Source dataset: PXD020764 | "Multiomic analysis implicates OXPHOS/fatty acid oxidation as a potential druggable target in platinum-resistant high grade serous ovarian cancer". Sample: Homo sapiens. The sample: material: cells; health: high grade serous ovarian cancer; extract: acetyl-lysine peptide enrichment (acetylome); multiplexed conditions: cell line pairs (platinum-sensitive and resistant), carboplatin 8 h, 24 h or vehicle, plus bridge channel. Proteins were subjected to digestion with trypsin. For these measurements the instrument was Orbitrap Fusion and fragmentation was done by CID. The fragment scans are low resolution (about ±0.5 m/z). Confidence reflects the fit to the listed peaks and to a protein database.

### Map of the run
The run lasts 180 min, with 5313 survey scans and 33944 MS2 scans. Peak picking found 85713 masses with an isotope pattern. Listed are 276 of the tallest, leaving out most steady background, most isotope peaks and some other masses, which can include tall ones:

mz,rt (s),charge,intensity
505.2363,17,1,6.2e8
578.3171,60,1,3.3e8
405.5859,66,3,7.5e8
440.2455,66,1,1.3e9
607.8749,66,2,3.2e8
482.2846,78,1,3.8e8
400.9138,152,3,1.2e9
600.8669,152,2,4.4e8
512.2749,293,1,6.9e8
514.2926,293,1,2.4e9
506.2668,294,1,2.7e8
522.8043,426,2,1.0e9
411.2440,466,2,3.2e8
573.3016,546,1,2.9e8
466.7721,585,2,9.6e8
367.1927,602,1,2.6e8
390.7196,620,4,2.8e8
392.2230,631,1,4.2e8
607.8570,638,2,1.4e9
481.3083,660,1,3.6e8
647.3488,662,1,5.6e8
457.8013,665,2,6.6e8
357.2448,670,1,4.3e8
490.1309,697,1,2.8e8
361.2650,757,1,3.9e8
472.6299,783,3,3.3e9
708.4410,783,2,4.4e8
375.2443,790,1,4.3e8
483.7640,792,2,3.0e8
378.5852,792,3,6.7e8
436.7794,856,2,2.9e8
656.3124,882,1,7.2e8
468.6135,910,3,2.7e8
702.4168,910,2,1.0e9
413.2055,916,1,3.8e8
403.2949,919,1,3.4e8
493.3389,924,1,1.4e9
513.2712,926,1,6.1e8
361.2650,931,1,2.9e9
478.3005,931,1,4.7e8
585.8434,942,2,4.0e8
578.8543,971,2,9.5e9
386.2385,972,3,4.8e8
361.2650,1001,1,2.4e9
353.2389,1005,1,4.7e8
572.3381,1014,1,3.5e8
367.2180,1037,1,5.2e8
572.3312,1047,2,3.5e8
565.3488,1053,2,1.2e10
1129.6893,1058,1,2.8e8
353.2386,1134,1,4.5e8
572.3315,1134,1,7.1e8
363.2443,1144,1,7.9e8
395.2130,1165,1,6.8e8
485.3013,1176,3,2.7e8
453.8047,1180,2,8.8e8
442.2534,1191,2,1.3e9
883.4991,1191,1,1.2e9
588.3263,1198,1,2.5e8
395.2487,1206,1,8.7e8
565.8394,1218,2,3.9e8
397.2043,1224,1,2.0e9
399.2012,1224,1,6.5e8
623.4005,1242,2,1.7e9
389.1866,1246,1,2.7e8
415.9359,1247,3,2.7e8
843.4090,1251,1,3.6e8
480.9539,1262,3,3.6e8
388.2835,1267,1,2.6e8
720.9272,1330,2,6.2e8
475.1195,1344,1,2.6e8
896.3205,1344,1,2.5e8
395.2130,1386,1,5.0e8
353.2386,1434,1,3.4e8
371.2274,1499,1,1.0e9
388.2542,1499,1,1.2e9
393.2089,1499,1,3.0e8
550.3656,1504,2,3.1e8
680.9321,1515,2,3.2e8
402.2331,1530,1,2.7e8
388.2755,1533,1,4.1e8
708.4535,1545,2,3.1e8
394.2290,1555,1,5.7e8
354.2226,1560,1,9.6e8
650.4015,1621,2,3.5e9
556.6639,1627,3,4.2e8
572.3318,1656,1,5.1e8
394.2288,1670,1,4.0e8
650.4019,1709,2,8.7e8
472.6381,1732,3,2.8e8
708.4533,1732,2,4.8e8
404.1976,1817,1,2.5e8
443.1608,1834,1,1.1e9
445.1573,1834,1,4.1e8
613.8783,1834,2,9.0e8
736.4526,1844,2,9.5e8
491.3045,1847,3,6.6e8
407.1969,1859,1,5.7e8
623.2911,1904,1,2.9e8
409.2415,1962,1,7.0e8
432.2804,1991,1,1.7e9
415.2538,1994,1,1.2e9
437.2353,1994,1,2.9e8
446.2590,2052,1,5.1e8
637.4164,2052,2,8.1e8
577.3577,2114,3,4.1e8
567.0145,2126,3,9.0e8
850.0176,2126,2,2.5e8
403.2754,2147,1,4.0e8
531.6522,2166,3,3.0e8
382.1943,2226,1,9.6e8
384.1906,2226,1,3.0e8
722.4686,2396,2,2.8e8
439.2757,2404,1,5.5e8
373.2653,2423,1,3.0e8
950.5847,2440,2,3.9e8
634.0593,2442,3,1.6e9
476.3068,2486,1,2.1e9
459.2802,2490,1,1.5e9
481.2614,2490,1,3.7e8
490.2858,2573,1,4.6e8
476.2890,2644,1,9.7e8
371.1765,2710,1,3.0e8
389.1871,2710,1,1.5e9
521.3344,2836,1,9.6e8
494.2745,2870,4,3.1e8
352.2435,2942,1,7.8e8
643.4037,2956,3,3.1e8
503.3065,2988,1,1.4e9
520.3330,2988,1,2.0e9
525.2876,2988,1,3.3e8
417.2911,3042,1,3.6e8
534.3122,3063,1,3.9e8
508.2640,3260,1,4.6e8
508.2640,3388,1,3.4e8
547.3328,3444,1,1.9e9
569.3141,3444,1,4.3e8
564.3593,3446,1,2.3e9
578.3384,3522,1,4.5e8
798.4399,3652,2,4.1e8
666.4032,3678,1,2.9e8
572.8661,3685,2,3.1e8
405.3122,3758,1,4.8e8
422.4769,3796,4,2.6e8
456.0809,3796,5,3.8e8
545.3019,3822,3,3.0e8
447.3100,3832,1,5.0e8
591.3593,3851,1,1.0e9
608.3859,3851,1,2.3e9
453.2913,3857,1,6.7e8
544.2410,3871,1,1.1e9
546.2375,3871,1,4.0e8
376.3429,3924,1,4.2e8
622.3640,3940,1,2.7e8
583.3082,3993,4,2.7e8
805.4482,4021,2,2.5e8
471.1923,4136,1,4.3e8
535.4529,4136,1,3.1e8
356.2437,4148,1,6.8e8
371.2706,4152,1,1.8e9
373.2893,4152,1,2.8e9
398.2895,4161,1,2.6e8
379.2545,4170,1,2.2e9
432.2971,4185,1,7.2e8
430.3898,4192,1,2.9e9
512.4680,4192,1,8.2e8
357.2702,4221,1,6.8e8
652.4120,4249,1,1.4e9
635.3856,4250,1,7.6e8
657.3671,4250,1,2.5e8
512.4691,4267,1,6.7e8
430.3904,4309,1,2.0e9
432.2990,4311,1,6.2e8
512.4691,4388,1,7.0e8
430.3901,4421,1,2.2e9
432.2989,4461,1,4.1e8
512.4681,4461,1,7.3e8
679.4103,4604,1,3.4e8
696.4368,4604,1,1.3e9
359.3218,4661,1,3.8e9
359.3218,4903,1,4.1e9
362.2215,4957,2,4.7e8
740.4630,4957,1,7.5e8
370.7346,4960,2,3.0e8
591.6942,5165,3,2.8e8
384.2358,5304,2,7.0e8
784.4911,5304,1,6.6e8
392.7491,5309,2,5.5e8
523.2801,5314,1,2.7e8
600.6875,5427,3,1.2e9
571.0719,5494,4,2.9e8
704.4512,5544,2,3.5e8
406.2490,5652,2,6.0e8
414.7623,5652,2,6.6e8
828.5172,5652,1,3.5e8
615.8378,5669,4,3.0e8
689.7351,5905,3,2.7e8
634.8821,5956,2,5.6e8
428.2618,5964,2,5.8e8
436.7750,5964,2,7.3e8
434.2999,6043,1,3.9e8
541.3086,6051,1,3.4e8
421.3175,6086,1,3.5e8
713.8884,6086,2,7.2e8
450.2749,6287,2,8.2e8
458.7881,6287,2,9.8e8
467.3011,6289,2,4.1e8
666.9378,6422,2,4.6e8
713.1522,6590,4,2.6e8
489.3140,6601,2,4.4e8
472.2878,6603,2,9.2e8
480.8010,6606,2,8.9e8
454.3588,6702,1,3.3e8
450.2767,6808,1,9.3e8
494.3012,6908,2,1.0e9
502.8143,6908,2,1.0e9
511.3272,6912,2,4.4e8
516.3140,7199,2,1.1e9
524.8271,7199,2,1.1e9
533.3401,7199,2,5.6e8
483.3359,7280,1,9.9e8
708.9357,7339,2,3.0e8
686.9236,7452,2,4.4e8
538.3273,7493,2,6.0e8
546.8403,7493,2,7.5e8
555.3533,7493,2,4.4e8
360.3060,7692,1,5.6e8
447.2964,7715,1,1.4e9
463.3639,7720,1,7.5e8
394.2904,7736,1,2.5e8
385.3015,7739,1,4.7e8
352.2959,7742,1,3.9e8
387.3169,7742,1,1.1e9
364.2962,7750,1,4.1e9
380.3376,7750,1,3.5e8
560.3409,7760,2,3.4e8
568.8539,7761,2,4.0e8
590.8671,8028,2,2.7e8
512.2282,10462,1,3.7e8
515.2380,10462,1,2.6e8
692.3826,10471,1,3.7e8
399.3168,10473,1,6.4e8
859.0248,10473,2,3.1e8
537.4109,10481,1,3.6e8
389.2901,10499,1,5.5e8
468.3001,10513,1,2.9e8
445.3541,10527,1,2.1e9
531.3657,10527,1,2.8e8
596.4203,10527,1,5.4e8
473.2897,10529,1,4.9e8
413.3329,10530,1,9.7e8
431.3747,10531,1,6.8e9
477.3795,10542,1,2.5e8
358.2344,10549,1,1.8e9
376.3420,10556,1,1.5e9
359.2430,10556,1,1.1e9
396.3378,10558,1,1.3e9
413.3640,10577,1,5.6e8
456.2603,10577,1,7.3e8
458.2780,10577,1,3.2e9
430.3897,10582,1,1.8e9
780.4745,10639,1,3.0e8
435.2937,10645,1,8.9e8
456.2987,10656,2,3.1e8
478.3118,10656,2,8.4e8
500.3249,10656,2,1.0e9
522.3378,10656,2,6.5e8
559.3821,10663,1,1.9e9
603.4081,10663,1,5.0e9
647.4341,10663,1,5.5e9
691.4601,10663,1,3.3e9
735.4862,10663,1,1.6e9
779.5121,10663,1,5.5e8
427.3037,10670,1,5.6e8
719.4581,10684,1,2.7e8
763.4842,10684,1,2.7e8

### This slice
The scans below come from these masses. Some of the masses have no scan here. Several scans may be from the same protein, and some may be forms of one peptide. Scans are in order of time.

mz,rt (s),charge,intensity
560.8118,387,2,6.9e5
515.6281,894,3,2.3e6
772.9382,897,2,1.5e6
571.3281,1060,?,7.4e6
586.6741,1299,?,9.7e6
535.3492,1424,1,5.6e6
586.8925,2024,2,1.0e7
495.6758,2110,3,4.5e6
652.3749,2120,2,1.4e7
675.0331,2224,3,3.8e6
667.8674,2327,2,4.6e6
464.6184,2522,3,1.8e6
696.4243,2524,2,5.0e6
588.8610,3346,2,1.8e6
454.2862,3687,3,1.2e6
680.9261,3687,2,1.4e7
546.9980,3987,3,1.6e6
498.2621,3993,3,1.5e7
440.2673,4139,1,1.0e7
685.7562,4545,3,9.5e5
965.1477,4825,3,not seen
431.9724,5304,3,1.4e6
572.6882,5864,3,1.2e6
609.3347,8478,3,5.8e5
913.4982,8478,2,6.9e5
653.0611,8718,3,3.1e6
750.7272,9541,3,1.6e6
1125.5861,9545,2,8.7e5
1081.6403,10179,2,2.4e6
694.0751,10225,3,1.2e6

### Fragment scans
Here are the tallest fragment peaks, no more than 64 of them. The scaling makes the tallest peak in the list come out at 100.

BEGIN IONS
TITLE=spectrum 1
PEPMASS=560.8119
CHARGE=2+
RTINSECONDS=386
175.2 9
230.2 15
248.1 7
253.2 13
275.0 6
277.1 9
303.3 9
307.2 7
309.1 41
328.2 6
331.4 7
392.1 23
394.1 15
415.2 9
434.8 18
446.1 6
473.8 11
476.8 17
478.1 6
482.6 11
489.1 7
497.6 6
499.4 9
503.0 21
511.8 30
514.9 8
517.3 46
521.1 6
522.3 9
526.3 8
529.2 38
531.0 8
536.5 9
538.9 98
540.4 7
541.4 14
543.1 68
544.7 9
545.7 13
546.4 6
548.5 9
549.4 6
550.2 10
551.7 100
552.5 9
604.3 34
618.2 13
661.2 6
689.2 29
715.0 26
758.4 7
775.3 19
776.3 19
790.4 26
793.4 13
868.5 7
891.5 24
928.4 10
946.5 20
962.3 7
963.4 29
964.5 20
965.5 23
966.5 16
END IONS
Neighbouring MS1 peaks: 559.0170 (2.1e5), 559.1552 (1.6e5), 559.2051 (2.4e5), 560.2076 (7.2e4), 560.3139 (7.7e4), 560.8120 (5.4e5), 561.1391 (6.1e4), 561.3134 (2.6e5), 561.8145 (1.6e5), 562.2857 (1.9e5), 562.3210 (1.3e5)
Top hit: (+229.16)-TGETASK(+42.01)R
Probability correct: 99%
From: AN1-type zinc finger protein 1 (ZFAND1, Q8TCF1)
Peak annotations: 175.2 y1 | 303.3 a1 | 328.2 y2-NH3 | 331.4 b1 | 415.2 y3-NH3 | 489.1 a3 | 517.3 b3 | 551.7 precursor-H2O 2+ | 604.3 y5 | 618.2 b4 | 689.2 b5 | 758.4 b6-H2O | 790.4 y7 | 928.4 b7-H2O | 946.5 b7

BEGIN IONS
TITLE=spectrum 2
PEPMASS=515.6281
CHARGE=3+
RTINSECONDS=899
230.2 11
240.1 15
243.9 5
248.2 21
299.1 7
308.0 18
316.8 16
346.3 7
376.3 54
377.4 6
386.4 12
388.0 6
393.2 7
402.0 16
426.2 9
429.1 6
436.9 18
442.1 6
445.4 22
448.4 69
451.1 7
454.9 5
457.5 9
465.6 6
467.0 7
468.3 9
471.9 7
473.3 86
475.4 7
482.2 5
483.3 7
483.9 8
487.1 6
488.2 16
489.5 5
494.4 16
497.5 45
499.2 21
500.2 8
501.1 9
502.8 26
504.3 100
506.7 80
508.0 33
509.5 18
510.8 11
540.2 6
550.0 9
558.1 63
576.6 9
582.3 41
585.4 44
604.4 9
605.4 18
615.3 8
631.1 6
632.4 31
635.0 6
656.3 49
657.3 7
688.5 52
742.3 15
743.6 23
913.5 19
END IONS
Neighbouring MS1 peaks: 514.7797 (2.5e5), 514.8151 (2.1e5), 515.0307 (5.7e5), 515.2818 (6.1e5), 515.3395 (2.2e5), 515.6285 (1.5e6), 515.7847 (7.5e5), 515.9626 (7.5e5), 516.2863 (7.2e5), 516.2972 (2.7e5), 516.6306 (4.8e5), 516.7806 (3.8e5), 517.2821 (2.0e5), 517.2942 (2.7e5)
Top hit: (+229.16)-EEPASK(+42.01)QQK(+229.16)
Probability correct: 99%
From: Lupus La protein (SSB, P05455)
Peak annotations: 316.8 y3 2+ | 376.3 y1 | 377.4 y1 isotope | 402.0 y4 2+ | 445.4 y5 2+ | 448.4 b6-H2O 2+ | 457.5 b6 2+ | 471.9 y6-H2O 2+ | 488.2 b2 | 504.3 y2 | 585.4 b8 2+ or b3 | 615.3 y3-NH3 | 632.4 y3 | 656.3 b4 | 657.3 b4 isotope | 913.5 b6

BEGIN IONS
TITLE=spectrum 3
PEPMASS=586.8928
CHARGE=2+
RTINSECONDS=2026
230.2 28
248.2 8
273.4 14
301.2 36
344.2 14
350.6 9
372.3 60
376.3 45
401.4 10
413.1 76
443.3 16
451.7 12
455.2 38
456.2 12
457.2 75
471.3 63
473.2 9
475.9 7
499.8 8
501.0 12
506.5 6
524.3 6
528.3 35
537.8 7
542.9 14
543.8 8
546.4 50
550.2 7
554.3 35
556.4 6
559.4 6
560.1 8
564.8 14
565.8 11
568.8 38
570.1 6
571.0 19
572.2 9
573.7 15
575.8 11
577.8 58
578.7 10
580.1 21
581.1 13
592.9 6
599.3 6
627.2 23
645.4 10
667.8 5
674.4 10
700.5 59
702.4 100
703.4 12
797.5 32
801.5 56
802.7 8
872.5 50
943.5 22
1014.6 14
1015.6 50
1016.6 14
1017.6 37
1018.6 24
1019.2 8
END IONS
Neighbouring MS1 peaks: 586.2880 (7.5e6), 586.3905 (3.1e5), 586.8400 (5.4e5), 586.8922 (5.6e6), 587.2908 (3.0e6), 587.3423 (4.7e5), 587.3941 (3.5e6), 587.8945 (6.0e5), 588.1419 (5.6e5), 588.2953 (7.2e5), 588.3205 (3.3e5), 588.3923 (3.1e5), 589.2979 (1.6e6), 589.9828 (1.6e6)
Top hit: (+229.16)-AAVGVK(+42.01)K(+229.16)
Probability correct: 99%
From: Large ribosomal subunit protein uL4 (RPL4, P36578)
Peak annotations: 301.2 b1 | 344.2 a2 | 372.3 b2 | 376.3 y1 | 401.4 y5 2+ | 443.3 a3 | 471.3 b3 | 528.3 b4 or y2-H2O | 546.4 y2 | 577.8 precursor-H2O 2+ | 599.3 a5 | 627.2 b5 | 645.4 y3 | 702.4 y4 | 703.4 y4 isotope | 797.5 b6 | 801.5 y5 | 872.5 y6

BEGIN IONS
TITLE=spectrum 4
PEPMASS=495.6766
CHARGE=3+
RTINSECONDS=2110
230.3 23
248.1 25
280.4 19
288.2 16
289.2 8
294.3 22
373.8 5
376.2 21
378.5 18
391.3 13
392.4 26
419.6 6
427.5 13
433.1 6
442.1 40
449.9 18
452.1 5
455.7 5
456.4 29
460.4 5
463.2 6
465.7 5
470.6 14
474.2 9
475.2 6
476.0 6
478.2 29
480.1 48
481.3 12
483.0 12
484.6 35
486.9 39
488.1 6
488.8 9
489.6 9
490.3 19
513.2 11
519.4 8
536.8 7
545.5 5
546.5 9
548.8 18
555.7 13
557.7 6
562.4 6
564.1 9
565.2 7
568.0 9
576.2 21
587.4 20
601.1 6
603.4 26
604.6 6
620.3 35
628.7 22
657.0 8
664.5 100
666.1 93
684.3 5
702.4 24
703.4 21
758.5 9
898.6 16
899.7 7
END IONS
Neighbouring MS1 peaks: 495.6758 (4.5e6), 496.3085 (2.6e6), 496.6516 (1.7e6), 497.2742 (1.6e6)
Top hit: (+229.16)-K(+229.16)PVVGK(+42.01)K(+229.16)
Probability correct: 99%
From: Large ribosomal subunit protein uL4 (RPL4, P36578)
Peak annotations: 294.3 b1 2+ | 376.2 y1 | 442.1 b4 2+ | 449.9 y6 2+ | 470.6 b5 2+ | 546.5 y2 or b6-H2O 2+ | 555.7 b6 2+ | 587.4 b1 | 603.4 y3 | 604.6 y3 isotope | 702.4 y4 | 898.6 y6 | 899.7 y6 isotope

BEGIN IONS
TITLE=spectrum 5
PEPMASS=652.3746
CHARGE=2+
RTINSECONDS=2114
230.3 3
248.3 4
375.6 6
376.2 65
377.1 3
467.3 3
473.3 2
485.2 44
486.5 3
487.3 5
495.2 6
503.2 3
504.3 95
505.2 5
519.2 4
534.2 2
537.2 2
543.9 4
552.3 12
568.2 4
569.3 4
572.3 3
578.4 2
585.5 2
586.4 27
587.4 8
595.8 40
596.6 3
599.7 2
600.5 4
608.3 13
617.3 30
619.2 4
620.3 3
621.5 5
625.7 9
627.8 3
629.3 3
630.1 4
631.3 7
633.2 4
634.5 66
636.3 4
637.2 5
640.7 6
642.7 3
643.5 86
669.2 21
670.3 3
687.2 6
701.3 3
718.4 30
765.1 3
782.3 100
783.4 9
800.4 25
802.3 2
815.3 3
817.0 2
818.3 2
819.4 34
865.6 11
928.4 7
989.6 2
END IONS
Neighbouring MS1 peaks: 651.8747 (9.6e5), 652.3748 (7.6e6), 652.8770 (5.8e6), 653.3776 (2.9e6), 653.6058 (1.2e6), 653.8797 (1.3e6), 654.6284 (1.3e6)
Top hit: (+42.01)-ASNK(+42.01)TTLQK(+229.16)
Probability correct: 99%
From: Chromobox protein homolog 3 (CBX3, Q13185)
Peak annotations: 376.2 y1 | 377.1 y1 isotope | 485.2 b4 | 487.3 y2-NH3 | 495.2 y6 2+ | 504.3 y2 | 505.2 y2 isotope | 552.3 y7 2+ | 568.2 b5-H2O | 569.3 b5-NH3 | 586.4 b5 | 587.4 b5 isotope | 595.8 y8 2+ | 617.3 y3 | 643.5 precursor-H2O 2+ | 669.2 b6-H2O | 687.2 b6 | 718.4 y4 | 782.3 b7-H2O | 783.4 b7-H2O isotope | 800.4 b7 | 819.4 y5 | 928.4 b8 | 989.6 y6

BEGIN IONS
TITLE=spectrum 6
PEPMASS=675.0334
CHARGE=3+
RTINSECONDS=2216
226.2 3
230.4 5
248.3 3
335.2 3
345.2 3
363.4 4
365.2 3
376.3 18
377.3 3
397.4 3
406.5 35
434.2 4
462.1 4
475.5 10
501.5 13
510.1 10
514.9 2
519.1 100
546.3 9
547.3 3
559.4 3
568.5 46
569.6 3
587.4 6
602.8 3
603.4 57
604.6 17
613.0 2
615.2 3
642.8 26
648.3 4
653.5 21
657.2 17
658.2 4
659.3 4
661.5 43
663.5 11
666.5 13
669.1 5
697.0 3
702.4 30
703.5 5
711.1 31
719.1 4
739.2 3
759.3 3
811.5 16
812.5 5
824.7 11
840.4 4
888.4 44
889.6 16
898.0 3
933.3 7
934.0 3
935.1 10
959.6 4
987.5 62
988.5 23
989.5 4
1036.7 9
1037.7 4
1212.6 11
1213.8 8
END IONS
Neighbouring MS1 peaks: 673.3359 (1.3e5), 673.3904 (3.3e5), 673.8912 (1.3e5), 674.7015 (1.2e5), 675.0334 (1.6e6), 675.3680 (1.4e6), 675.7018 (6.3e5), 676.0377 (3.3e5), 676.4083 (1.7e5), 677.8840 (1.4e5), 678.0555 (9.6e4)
Top hit: (+229.16)-DLEDGEVPQHAGK(+42.01)K(+229.16)
Probability correct: 99%
From: Bromodomain-containing protein 3 (BRD3, Q15059)
Peak annotations: 345.2 b1 | 376.3 y1 | 377.3 y1 isotope | 406.5 y5 2+ | 519.1 y7 2+ | 546.3 y2 | 547.3 y2 isotope | 568.5 y8 2+ | 587.4 b3 | 603.4 y3 | 604.6 y3 isotope | 661.5 y10 2+ | 666.5 b10-H2O 2+ | 702.4 b4 | 703.5 b4 isotope | 711.1 b11 2+ | 719.1 y11 2+ | 759.3 b5 | 811.5 y5 | 812.5 y5 isotope | 824.7 b13 2+ | 888.4 b6 | 889.6 b6 isotope | 987.5 b7 | 988.5 b7 isotope | 1036.7 y7 | 1037.7 y7 isotope | 1212.6 b9 | 1213.8 b9 isotope

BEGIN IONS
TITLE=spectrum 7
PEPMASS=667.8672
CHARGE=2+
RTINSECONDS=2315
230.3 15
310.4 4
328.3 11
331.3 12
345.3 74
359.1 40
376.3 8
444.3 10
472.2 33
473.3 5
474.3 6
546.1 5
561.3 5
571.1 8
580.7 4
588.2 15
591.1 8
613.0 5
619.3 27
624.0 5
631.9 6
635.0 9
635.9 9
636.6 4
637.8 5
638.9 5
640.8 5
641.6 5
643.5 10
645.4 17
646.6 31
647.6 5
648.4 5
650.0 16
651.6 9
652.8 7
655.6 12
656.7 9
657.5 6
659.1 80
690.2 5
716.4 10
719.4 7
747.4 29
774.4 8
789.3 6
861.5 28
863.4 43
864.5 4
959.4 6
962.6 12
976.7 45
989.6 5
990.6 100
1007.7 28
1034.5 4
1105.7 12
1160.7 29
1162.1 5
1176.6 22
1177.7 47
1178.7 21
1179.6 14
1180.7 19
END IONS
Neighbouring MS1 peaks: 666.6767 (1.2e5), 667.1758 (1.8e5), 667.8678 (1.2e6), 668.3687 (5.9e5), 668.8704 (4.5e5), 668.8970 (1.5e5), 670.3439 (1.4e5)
Top hit: (+229.16)-EIFQNEK(+42.01)R
Probability correct: 99%
From: NAD(P) transhydrogenase, mitochondrial (NNT, Q13423)
Peak annotations: 328.3 y2-NH3 | 331.3 a1 | 345.3 y2 | 359.1 b1 | 444.3 a2 | 472.2 b2 | 473.3 b2 isotope | 474.3 y3 | 588.2 y4 | 619.3 b3 | 659.1 precursor-H2O 2+ | 716.4 y5 | 719.4 a4 | 747.4 b4 | 861.5 b5 | 863.4 y6 | 864.5 y6 isotope | 959.4 y7-NH3 | 976.7 y7 | 990.6 b6 | 1160.7 b7

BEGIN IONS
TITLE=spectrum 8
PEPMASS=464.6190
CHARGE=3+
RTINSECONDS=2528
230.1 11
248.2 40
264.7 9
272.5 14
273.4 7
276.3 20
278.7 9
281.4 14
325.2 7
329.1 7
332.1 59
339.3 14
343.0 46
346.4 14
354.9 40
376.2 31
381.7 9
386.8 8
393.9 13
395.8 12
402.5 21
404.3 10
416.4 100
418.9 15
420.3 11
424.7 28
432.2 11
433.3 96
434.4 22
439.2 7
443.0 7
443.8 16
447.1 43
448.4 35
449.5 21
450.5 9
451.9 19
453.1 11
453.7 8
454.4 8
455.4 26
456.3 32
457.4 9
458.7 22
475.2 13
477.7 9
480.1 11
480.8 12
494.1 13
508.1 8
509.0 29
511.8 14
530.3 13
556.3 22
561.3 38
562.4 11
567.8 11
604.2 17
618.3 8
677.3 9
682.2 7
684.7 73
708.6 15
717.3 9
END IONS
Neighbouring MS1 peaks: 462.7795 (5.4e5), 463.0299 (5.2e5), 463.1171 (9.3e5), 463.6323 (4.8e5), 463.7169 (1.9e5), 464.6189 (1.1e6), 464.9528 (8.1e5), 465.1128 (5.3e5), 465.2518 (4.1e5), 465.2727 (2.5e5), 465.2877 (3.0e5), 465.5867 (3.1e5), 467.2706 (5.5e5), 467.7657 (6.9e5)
Top hit: (+229.16)-GK(+42.01)VQFQGK(+229.16)
Probability correct: 98%
From: Lupus La protein (SSB, P05455)
Peak annotations: 278.7 b3 2+ | 343.0 b4 2+ | 354.9 y4 2+ | 376.2 y1 | 416.4 b5 2+ | 418.9 y5 2+ | 433.3 y2 | 434.4 y2 isotope | 439.2 b2-H2O | 509.0 b7 2+ | 556.3 b3 | 561.3 y3 | 562.4 y3 isotope

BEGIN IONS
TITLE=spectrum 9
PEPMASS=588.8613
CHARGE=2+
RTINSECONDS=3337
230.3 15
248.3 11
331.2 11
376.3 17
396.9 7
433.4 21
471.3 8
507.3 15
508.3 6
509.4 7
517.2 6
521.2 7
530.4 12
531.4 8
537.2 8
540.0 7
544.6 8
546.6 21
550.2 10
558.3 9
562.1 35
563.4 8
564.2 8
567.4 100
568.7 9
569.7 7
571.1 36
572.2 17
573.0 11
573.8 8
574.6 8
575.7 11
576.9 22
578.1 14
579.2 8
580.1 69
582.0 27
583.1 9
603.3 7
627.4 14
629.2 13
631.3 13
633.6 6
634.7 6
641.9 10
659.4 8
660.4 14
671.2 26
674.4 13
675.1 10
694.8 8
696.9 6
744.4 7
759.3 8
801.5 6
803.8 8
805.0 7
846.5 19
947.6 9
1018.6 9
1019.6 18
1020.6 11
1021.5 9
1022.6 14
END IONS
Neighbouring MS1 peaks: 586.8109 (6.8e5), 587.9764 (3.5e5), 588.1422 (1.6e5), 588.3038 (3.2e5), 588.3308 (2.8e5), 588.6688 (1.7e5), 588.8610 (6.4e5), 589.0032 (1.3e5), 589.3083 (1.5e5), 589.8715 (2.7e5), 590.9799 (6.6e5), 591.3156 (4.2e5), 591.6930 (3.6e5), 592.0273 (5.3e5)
Top hit: unknown

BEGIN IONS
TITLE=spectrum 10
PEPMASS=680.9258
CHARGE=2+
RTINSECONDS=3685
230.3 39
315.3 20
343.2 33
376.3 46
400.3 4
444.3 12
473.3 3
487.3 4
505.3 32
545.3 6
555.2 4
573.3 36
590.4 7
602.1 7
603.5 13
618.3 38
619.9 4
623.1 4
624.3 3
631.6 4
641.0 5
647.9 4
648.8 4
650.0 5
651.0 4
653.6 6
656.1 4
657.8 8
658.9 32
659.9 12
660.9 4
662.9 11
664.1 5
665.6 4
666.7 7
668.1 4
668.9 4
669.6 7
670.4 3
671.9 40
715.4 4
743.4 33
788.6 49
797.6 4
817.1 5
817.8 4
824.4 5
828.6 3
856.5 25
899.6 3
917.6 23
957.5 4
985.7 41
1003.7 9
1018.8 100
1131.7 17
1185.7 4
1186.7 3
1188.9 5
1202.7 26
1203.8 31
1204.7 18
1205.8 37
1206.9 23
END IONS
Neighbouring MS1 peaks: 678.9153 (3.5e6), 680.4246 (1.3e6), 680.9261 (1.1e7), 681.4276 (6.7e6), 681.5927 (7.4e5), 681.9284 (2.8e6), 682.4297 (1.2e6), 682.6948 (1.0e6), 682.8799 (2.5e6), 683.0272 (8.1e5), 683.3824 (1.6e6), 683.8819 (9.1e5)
Top hit: (+229.16)-ITEK(+42.01)LEK(+229.16)
Probability correct: 99%
From: SWI/SNF-related matrix-associated actin-dependent regulator of chromatin subfamily A member 4 (SMARCA4, P51532)
Peak annotations: 315.3 a1 | 343.2 b1 | 376.3 y1 | 444.3 b2 | 487.3 y2-H2O | 505.3 y2 | 545.3 a3 | 573.3 b3 | 618.3 y3 | 671.9 precursor-H2O 2+ | 743.4 b4 | 788.6 y4 | 828.6 a5 | 856.5 b5 | 899.6 y5-H2O | 917.6 y5 | 985.7 b6 | 1018.8 y6

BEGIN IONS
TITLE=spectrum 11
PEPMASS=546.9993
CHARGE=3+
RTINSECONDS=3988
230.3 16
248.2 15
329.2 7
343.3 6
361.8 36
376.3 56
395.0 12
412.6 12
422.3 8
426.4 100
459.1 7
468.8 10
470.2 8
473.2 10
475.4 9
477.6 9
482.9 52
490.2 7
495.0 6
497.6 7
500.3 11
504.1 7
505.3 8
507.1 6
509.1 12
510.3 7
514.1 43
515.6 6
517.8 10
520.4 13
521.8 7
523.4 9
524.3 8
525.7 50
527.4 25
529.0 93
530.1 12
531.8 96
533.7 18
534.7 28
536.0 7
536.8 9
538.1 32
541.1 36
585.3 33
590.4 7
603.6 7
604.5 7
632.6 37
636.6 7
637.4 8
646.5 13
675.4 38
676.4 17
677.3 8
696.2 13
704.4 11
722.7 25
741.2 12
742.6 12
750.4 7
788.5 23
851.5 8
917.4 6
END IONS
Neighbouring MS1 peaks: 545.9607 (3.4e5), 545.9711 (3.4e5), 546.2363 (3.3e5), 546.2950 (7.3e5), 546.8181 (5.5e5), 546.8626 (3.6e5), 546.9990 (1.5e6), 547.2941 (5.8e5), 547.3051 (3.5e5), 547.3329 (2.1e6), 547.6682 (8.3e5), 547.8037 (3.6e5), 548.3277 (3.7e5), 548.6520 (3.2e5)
Top hit: (+229.16)-EIIHELEK(+42.01)K(+229.16)
Probability correct: 95%
From: BAR/IMD domain-containing adapter protein 2-like 1 (BAIAP2L1, Q9UHR4)
Peak annotations: 361.8 b4 2+ | 376.3 y1 | 395.0 y4 2+ | 426.4 b5 2+ | 482.9 b6 2+ | 541.1 precursor-H2O 3+ | 585.3 b3 | 632.6 b8 2+ | 675.4 y3 | 676.4 y3 isotope | 704.4 b4-H2O | 788.5 y4 | 851.5 b5 | 917.4 y5

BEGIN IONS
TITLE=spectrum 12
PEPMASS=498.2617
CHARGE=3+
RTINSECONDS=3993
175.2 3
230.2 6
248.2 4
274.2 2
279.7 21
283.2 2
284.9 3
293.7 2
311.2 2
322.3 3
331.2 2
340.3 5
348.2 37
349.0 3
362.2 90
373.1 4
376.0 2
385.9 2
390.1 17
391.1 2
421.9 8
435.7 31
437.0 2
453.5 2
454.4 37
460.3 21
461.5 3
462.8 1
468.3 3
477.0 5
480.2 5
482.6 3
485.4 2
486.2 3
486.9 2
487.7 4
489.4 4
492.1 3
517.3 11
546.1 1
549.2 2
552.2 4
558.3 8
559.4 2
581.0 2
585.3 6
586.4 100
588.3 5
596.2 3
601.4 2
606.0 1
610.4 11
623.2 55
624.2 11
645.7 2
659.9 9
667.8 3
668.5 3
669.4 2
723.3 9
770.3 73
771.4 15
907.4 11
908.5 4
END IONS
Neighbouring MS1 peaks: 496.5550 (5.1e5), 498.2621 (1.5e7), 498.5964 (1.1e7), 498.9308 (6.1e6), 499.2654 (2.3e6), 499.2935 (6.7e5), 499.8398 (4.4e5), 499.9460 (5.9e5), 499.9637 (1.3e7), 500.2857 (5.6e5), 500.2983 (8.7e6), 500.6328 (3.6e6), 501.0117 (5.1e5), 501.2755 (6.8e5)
Top hit: (+229.16)-C(+57.02)PVHFYWVR
Probability correct: 99%
From: Large ribosomal subunit protein mL65 (MRPS30, Q9NP92)
Peak annotations: 175.2 y1 | 274.2 y2 | 362.2 b4 2+ or a1 | 390.1 b1 | 391.1 b1 isotope | 435.7 b5 2+ | 454.4 y6 2+ | 460.3 y3 | 517.3 b6 2+ | 552.2 y8 2+ | 558.3 a3 | 586.4 b3 | 610.4 b7 2+ | 623.2 y4 | 624.2 y4 isotope | 659.9 b8 2+ | 723.3 b4 | 770.3 y5 | 771.4 y5 isotope | 907.4 y6 | 908.5 y6 isotope

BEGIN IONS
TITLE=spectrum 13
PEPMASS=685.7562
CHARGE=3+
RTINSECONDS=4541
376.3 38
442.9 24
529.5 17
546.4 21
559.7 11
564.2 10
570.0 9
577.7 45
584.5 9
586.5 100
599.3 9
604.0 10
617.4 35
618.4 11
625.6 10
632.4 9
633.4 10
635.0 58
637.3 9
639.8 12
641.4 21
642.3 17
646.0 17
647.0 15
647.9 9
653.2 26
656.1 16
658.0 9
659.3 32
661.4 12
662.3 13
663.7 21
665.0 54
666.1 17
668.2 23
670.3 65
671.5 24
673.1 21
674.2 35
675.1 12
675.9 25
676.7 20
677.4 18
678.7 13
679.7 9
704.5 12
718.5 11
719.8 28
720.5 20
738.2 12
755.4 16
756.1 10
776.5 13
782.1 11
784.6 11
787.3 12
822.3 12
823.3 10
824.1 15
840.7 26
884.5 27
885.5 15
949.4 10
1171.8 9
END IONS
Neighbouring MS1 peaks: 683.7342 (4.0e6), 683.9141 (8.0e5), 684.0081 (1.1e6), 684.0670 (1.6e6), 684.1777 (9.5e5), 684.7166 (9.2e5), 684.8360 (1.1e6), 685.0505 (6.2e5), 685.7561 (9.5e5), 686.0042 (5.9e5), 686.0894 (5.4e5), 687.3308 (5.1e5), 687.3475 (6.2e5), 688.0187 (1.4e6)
Top hit: (+229.16)-RNVMILTNPVAAK(+42.01)K(+229.16)
Probability correct: 99%
From: Testin (TES, Q9UGI8)
Peak annotations: 376.3 y1 | 442.9 y6 2+ or y10 3+ | 529.5 b7 2+ | 546.4 y2 | 586.5 b8 2+ | 599.3 b3 | 617.4 y3 | 618.4 y3 isotope | 635.0 b9 2+ | 663.7 y10 2+ | 670.3 y4-H2O | 755.4 b12 2+ | 840.7 b13 2+ | 884.5 y6 | 885.5 y6 isotope | 1171.8 b8

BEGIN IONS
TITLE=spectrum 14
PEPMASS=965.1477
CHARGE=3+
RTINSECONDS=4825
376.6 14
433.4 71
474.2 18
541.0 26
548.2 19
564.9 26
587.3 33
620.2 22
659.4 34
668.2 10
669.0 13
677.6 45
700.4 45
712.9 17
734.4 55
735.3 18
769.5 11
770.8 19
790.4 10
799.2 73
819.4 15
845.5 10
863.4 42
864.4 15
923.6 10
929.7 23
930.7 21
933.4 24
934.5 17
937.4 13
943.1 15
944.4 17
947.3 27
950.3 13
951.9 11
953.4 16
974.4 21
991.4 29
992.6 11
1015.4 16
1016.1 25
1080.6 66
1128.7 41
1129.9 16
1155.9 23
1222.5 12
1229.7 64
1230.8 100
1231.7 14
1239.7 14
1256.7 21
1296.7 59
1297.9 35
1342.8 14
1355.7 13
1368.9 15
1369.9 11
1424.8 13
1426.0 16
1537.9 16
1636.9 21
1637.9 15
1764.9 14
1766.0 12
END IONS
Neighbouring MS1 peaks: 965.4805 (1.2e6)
Top hit: (+229.16)-TQTVC(+57.02)NFTDGALVQHQEWDGK(+229.16) isolated at M+1
Probability correct: 85%
From: Fatty acid-binding protein 5 (FABP5, Q01469) (or a close relative)
Peak annotations: 433.4 y2 | 541.0 b7 2+ | 548.2 y3 | 564.9 y7 2+ | 659.4 b4 | 677.6 b10 2+ | 712.9 b11 2+ | 734.4 y4 | 769.5 b12 2+ | 770.8 y11 2+ | 799.2 y12 2+ | 819.4 b5 | 845.5 y5-H2O | 863.4 y5 | 864.4 y5 isotope | 933.4 b6 | 934.5 b6 isotope | 951.9 b15 2+ | 974.4 y6-NH3 | 991.4 y6 | 992.6 y6 isotope | 1015.4 b16 2+ | 1080.6 b7 | 1128.7 y7 | 1129.9 y7 isotope | 1230.8 b19 2+ | 1239.7 y8-NH3 | 1256.7 y8 | 1296.7 b9 | 1297.9 b9 isotope | 1355.7 y9 | 1424.8 b11 | 1537.9 b12 | 1636.9 b13 | 1637.9 b13 isotope | 1764.9 b14 | 1766.0 b14 isotope

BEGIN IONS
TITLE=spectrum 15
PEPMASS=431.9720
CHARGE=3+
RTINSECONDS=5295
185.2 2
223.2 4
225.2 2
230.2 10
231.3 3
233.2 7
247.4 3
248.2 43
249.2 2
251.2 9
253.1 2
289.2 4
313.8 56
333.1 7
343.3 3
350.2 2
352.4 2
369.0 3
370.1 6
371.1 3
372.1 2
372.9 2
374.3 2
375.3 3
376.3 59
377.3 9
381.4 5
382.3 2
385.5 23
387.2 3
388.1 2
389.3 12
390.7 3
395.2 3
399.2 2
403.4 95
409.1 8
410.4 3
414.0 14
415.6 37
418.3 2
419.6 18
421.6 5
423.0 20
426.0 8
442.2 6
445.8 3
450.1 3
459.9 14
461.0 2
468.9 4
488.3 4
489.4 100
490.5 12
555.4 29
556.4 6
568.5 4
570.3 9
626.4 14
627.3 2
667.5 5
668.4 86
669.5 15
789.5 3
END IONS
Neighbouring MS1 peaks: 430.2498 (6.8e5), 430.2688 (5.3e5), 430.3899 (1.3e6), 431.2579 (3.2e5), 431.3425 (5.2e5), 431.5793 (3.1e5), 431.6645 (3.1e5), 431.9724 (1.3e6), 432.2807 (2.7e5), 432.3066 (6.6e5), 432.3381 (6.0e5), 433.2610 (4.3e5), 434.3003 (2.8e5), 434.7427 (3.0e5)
Top hit: (+229.16)-ILVLHLK(+229.16)
Probability correct: 40%
Close rivals: (+229.16)-LIVIHLK(+229.16) - 40%; (+229.16)-VLILHLK(+229.16) - 10%
From: Ubiquitin carboxyl-terminal hydrolase 2 (USP2, O75604) (or a close relative), if the peptide is right
Peak annotations for the leading candidate: 313.8 y3 2+ | 343.3 b1 | 376.3 y1 | 377.3 y1 isotope | 403.4 b5 2+ | 419.6 y5 2+ | 426.0 precursor-H2O 3+ | 459.9 b6 2+ | 489.4 y2 | 490.5 y2 isotope | 555.4 b3 | 556.4 b3 isotope | 626.4 y3 | 627.3 y3 isotope | 668.4 b4 | 669.5 b4 isotope

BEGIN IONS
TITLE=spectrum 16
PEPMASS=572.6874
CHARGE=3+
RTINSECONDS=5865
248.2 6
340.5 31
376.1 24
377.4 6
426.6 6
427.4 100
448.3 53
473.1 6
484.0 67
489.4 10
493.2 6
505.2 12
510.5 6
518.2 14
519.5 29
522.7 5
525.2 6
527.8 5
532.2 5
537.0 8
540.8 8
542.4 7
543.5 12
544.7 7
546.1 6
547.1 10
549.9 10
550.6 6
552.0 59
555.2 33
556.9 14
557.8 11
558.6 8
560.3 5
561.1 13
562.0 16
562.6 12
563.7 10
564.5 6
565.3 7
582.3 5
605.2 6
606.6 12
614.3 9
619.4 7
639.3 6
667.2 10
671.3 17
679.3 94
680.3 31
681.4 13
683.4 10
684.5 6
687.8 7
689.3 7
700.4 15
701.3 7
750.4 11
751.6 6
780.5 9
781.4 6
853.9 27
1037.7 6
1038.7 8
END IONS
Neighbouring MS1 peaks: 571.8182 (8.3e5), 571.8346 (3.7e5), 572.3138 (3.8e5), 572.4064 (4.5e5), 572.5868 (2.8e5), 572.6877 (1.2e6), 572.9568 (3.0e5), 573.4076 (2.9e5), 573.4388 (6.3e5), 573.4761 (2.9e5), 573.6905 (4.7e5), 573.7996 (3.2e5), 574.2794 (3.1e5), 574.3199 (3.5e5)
Top hit: (+229.16)-LNILK(+42.01)LAPGGHVGR
Probability correct: 98%
From: Large ribosomal subunit protein uL4 (RPL4, P36578)
Peak annotations: 340.5 y7 2+ | 376.1 y8 2+ | 427.4 b5 2+ | 484.0 b6 2+ | 519.5 b7 2+ | 525.2 y5 | 542.4 a3 | 582.3 y6 | 679.3 y7 | 680.3 y7 isotope | 683.4 b4 | 750.4 y8 | 751.6 y8 isotope | 1037.7 b7

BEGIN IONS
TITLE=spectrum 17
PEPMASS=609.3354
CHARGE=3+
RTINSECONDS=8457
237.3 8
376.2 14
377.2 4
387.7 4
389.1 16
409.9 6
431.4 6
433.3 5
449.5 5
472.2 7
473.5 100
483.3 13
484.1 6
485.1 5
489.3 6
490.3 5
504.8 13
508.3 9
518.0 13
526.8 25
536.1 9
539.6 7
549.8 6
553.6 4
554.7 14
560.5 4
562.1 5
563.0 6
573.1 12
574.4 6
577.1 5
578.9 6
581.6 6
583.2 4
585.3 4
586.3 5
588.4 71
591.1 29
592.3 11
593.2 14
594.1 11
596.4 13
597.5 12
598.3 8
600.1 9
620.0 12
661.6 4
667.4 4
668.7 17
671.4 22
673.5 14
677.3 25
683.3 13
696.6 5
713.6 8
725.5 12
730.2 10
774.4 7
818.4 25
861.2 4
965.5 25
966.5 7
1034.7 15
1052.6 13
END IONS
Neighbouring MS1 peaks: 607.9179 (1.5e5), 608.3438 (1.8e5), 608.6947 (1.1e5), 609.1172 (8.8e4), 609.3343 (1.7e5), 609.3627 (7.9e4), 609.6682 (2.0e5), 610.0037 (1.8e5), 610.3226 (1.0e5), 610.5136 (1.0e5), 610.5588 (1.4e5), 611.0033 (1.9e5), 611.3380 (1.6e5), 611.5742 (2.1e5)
Top hit: (+229.16)-DLNVFFSWDPK(+229.16)
Probability correct: 99%
From: N-alpha-acetyltransferase 25, NatB auxiliary subunit (NAA25, Q14CX7)
Peak annotations: 237.3 y2 2+ | 376.2 y1 | 377.2 y1 isotope | 387.7 y4 2+ | 409.9 b5 2+ | 431.4 y5 2+ | 473.5 y2 | 483.3 b6 2+ | 504.8 y6 2+ | 518.0 b7-H2O 2+ | 526.8 b7 2+ | 588.4 y3 | 620.0 b8 2+ | 671.4 b4 | 677.3 b9 2+ | 774.4 y4 | 818.4 b5 | 965.5 b6 | 966.5 b6 isotope | 1052.6 b7

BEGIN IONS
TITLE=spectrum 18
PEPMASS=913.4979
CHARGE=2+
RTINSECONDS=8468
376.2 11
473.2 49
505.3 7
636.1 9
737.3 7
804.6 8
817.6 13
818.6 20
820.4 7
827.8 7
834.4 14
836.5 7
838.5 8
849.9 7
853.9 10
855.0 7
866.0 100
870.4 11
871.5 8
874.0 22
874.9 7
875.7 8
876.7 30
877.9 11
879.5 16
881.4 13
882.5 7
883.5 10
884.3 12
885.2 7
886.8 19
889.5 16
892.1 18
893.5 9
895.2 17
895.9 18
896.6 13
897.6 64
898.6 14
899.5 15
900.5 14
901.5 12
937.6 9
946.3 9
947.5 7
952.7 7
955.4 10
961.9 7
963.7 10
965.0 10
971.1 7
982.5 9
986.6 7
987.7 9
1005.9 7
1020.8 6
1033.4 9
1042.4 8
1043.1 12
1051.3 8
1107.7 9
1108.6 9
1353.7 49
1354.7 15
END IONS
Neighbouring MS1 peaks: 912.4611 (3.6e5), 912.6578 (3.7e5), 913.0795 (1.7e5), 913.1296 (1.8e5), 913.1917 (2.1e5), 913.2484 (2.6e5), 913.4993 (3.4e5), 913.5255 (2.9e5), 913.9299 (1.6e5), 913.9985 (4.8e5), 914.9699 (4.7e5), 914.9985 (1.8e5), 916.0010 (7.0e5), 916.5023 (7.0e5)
Same neutral mass as scan 17, at another charge and at about the same time. Recurring here: scan 17's b5, y1 and y2.
Top hit: (+229.16)-DLNVFFSWDPK(+229.16)
Probability correct: 60%
From: N-alpha-acetyltransferase 25, NatB auxiliary subunit (NAA25, Q14CX7), if the peptide is right
Peak annotations: 376.2 y1 | 473.2 y2 | 818.6 b5 | 1353.7 b9 | 1354.7 b9 isotope

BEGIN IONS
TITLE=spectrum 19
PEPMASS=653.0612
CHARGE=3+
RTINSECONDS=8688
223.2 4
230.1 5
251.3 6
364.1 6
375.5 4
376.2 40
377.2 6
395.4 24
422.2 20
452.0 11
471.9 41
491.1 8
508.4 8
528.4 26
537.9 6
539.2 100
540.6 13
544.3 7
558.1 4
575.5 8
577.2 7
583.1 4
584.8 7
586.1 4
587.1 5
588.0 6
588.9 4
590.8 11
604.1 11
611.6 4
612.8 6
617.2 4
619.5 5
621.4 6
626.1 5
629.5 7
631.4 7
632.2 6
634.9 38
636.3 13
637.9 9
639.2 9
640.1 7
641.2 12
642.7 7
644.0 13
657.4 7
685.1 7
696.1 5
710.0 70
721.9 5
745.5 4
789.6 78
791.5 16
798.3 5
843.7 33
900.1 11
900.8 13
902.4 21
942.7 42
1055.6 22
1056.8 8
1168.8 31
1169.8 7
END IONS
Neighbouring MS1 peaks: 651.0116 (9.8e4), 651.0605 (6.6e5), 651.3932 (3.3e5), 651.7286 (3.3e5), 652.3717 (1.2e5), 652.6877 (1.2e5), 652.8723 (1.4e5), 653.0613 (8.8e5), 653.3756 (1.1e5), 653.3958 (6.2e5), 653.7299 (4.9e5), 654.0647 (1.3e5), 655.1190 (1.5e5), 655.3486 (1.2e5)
Top hit: (+229.16)-AGEGLWVILHLYK(+229.16)
Probability correct: 99%
From: Phosducin-like protein 3 (PDCL3, Q9H2J4)
Peak annotations: 376.2 y1 | 377.2 y1 isotope | 395.4 y4 2+ | 422.2 b6 2+ | 452.0 y5 2+ | 471.9 b7 2+ | 508.4 y6 2+ | 539.2 y2 | 544.3 b4 | 558.1 y7 2+ | 657.4 b5 | 710.0 b11 2+ | 789.6 y4 | 791.5 b12 2+ or y11-H2O 2+ | 843.7 b6 | 902.4 y5 | 942.7 b7 | 1055.6 b8 | 1056.8 b8 isotope | 1168.8 b9 | 1169.8 b9 isotope

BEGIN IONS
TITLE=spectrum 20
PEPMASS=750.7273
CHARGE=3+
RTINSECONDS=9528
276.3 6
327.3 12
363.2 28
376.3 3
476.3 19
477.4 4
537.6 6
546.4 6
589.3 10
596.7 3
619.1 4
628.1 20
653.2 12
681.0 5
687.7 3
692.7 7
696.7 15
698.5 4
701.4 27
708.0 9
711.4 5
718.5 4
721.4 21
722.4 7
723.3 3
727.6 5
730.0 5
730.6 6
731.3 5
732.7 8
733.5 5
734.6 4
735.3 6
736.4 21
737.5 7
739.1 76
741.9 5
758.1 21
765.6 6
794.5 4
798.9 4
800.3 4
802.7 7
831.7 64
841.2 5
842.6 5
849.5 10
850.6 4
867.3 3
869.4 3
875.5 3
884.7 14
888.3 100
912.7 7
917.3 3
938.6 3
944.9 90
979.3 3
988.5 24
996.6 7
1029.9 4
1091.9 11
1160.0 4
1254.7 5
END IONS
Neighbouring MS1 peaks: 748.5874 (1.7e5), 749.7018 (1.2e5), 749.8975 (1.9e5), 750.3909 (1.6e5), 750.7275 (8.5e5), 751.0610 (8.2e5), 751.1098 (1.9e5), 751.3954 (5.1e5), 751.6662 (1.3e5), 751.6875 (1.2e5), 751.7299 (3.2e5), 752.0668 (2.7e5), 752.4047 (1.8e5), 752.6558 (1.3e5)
Top hit: (+229.16)-TFNEPGSEYFIFLLSTR
Probability correct: 99%
From: SWI/SNF-related matrix-associated actin-dependent regulator of chromatin subfamily A member 4 (SMARCA4, P51532)
Peak annotations: 363.2 y3 | 476.3 y4 | 477.4 y4 isotope | 546.4 b8 2+ | 589.3 y5 | 628.1 b9 2+ | 701.4 b10 2+ | 708.0 y12-H2O 2+ | 718.5 y6-H2O | 721.4 b4 | 722.4 b4 isotope | 736.4 y6 | 737.5 y6 isotope | 758.1 b11 2+ | 765.6 y13 2+ | 831.7 b12 2+ | 849.5 y7 | 850.6 y7 isotope | 875.5 b6 | 888.3 b13 2+ | 944.9 b14 2+ | 996.6 y8 | 1254.7 b9

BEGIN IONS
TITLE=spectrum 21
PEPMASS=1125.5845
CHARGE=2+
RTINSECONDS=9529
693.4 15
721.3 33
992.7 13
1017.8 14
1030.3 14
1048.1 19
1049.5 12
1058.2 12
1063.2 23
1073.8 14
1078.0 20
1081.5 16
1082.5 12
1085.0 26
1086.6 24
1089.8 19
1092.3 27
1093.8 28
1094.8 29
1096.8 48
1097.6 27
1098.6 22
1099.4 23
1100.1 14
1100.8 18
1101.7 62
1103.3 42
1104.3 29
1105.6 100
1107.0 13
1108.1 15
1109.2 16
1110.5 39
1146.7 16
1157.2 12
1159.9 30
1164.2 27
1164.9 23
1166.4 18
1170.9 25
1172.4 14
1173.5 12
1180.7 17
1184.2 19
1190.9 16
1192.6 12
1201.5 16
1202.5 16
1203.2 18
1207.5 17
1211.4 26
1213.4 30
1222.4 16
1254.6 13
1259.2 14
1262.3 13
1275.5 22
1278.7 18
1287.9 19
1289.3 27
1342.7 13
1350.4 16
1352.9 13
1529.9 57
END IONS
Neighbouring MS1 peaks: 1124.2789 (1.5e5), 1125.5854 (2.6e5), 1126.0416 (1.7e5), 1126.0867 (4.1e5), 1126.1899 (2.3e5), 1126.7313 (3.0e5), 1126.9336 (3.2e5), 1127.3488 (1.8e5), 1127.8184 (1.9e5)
Top hit: (+229.16)-TFNEPGSEYFIFLLSTR
Probability correct: 60%
From: SWI/SNF-related matrix-associated actin-dependent regulator of chromatin subfamily A member 4 (SMARCA4, P51532), if the peptide is right
Peak annotations: 693.4 a4 | 721.3 b4 | 1159.9 y9 | 1254.6 b9 | 1529.9 y13

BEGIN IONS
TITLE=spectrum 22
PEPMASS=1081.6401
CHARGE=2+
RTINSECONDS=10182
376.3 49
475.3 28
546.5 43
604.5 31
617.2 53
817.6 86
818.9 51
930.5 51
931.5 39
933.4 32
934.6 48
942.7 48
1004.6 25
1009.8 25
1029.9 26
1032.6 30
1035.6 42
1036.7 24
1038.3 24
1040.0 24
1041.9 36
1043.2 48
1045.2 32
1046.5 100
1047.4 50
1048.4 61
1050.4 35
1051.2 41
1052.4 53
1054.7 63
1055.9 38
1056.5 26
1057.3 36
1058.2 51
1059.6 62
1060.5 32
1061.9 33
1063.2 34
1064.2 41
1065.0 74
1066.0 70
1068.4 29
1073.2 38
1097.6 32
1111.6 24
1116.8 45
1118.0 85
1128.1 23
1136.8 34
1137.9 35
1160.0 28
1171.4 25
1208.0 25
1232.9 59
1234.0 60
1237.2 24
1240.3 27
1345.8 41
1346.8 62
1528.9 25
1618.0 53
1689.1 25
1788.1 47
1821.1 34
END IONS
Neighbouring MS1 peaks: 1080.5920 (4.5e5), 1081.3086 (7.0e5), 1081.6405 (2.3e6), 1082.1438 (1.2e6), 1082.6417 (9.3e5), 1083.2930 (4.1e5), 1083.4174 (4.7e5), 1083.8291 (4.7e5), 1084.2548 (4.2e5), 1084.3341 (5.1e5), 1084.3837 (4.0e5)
Top hit: (+229.16)-IFNTNNLWISLAAVK(+229.16)
Probability correct: 99%
From: UTP--glucose-1-phosphate uridylyltransferase (UGP2, Q16851)
Peak annotations: 376.3 y1 | 475.3 y2 | 546.5 y3 | 604.5 b3 | 617.2 y4 | 817.6 y6 | 930.5 y7 | 933.4 b6 | 1046.5 b7 | 1047.4 b7 isotope | 1116.8 y8 | 1345.8 b9 | 1528.9 b11-NH3

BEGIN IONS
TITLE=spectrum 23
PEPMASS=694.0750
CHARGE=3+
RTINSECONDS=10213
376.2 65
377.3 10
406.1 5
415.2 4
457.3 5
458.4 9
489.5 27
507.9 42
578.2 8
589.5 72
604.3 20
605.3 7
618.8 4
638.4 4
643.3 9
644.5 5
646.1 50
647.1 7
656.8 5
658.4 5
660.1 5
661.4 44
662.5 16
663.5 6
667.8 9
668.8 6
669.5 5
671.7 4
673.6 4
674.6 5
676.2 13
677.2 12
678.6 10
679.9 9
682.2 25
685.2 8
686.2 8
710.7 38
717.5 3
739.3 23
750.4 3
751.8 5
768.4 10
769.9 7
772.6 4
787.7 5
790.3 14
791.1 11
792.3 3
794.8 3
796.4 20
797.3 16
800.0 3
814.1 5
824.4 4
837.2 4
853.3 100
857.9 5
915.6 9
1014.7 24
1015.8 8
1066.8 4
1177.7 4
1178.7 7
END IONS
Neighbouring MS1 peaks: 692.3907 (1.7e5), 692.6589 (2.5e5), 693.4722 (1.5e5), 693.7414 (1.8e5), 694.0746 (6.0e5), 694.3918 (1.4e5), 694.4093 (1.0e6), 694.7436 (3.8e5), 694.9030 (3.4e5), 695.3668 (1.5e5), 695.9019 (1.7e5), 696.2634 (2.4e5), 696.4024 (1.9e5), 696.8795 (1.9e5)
Top hit: (+229.16)-NLPTIFVYLEGDIK(+229.16)
Probability correct: 99%
From: Phosducin-like protein 3 (PDCL3, Q9H2J4)
Peak annotations: 376.2 y1 | 377.3 y1 isotope | 457.3 b2 | 458.4 b6 2+ | 489.5 y2 | 507.9 b7 2+ | 589.5 b8 2+ | 604.3 y3 | 605.3 y3 isotope | 638.4 b4-NH3 | 643.3 y4-H2O | 646.1 b9 2+ | 656.8 y9 2+ | 661.4 y4 | 662.5 y4 isotope | 710.7 b10 2+ | 739.3 b11 2+ | 750.4 b5-H2O | 768.4 b5 | 790.3 y5 | 796.4 b12 2+ | 853.3 b13 2+ | 915.6 b6 | 1014.7 b7 | 1015.8 b7 isotope | 1066.8 y7 | 1177.7 b8

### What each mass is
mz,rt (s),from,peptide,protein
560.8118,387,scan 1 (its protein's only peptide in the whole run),(+229.16)-TGETASK(+42.01)R,ZFAND1 (rests on one peptide)
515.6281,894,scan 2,(+229.16)-EEPASK(+42.01)QQK(+229.16),SSB
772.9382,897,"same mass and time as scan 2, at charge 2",(+229.16)-EEPASK(+42.01)QQK(+229.16),SSB
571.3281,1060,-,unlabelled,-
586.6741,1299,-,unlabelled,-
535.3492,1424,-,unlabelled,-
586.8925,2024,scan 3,(+229.16)-AAVGVK(+42.01)K(+229.16),RPL4
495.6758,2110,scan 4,(+229.16)-K(+229.16)PVVGK(+42.01)K(+229.16),RPL4
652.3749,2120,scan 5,(+42.01)-ASNK(+42.01)TTLQK(+229.16),CBX3
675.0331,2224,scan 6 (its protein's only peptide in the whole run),(+229.16)-DLEDGEVPQHAGK(+42.01)K(+229.16),BRD3 (rests on one peptide)
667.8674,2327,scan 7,(+229.16)-EIFQNEK(+42.01)R,NNT
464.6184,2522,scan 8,(+229.16)-GK(+42.01)VQFQGK(+229.16),SSB
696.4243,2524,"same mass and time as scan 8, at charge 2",(+229.16)-GK(+42.01)VQFQGK(+229.16),SSB
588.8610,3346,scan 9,unlabelled,-
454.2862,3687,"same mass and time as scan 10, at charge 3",(+229.16)-ITEK(+42.01)LEK(+229.16),SMARCA4
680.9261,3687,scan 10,(+229.16)-ITEK(+42.01)LEK(+229.16),SMARCA4
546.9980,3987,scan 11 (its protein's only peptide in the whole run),(+229.16)-EIIHELEK(+42.01)K(+229.16),BAIAP2L1 (rests on one peptide)
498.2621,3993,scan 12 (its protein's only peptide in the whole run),(+229.16)-C(+57.02)PVHFYWVR,MRPS30 (rests on one peptide)
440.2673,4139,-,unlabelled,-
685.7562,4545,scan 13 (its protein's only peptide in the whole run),(+229.16)-RNVMILTNPVAAK(+42.01)K(+229.16),TES (rests on one peptide)
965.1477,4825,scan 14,(+229.16)-TQTVC(+57.02)NFTDGALVQHQEWDGK(+229.16) isolated at M+1,FABP5 (or a close relative)
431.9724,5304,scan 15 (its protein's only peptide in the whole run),(+229.16)-ILVLHLK(+229.16) (only a guess),"USP2 (or a close relative), if the peptide is right (rests on one peptide)"
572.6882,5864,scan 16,(+229.16)-LNILK(+42.01)LAPGGHVGR,RPL4
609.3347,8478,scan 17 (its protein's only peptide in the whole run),(+229.16)-DLNVFFSWDPK(+229.16),NAA25 (rests on one peptide)
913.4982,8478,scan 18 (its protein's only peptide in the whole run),(+229.16)-DLNVFFSWDPK(+229.16) (uncertain),"NAA25, if the peptide is right (rests on one peptide)"
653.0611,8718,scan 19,(+229.16)-AGEGLWVILHLYK(+229.16),PDCL3
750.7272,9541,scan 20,(+229.16)-TFNEPGSEYFIFLLSTR,SMARCA4
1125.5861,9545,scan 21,(+229.16)-TFNEPGSEYFIFLLSTR (uncertain),"SMARCA4, if the peptide is right"
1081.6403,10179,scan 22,(+229.16)-IFNTNNLWISLAAVK(+229.16),UGP2
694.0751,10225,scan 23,(+229.16)-NLPTIFVYLEGDIK(+229.16),PDCL3

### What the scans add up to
- Scans 2 and 8: 2 peptides of Lupus La protein (SSB, P05455). These scans cover residues 353-360 and 392-400 of its 408 residues.
- Scans 3, 4 and 16: 3 peptides of Large ribosomal subunit protein uL4 (RPL4, P36578). These scans cover residues 235-248, 375-381 and 385-391 of its 427 residues.
- Scans 10 and 20: 2 peptides of SWI/SNF-related matrix-associated actin-dependent regulator of chromatin subfamily A member 4 (SMARCA4, P51532). These scans cover residues 452-458 and 1141-1157 of its 1647 residues. Scan 21 may belong here too.
- Scans 19 and 23: 2 peptides of Phosducin-like protein 3 (PDCL3, Q9H2J4). These scans cover residues 109-121 and 162-175 of its 239 residues.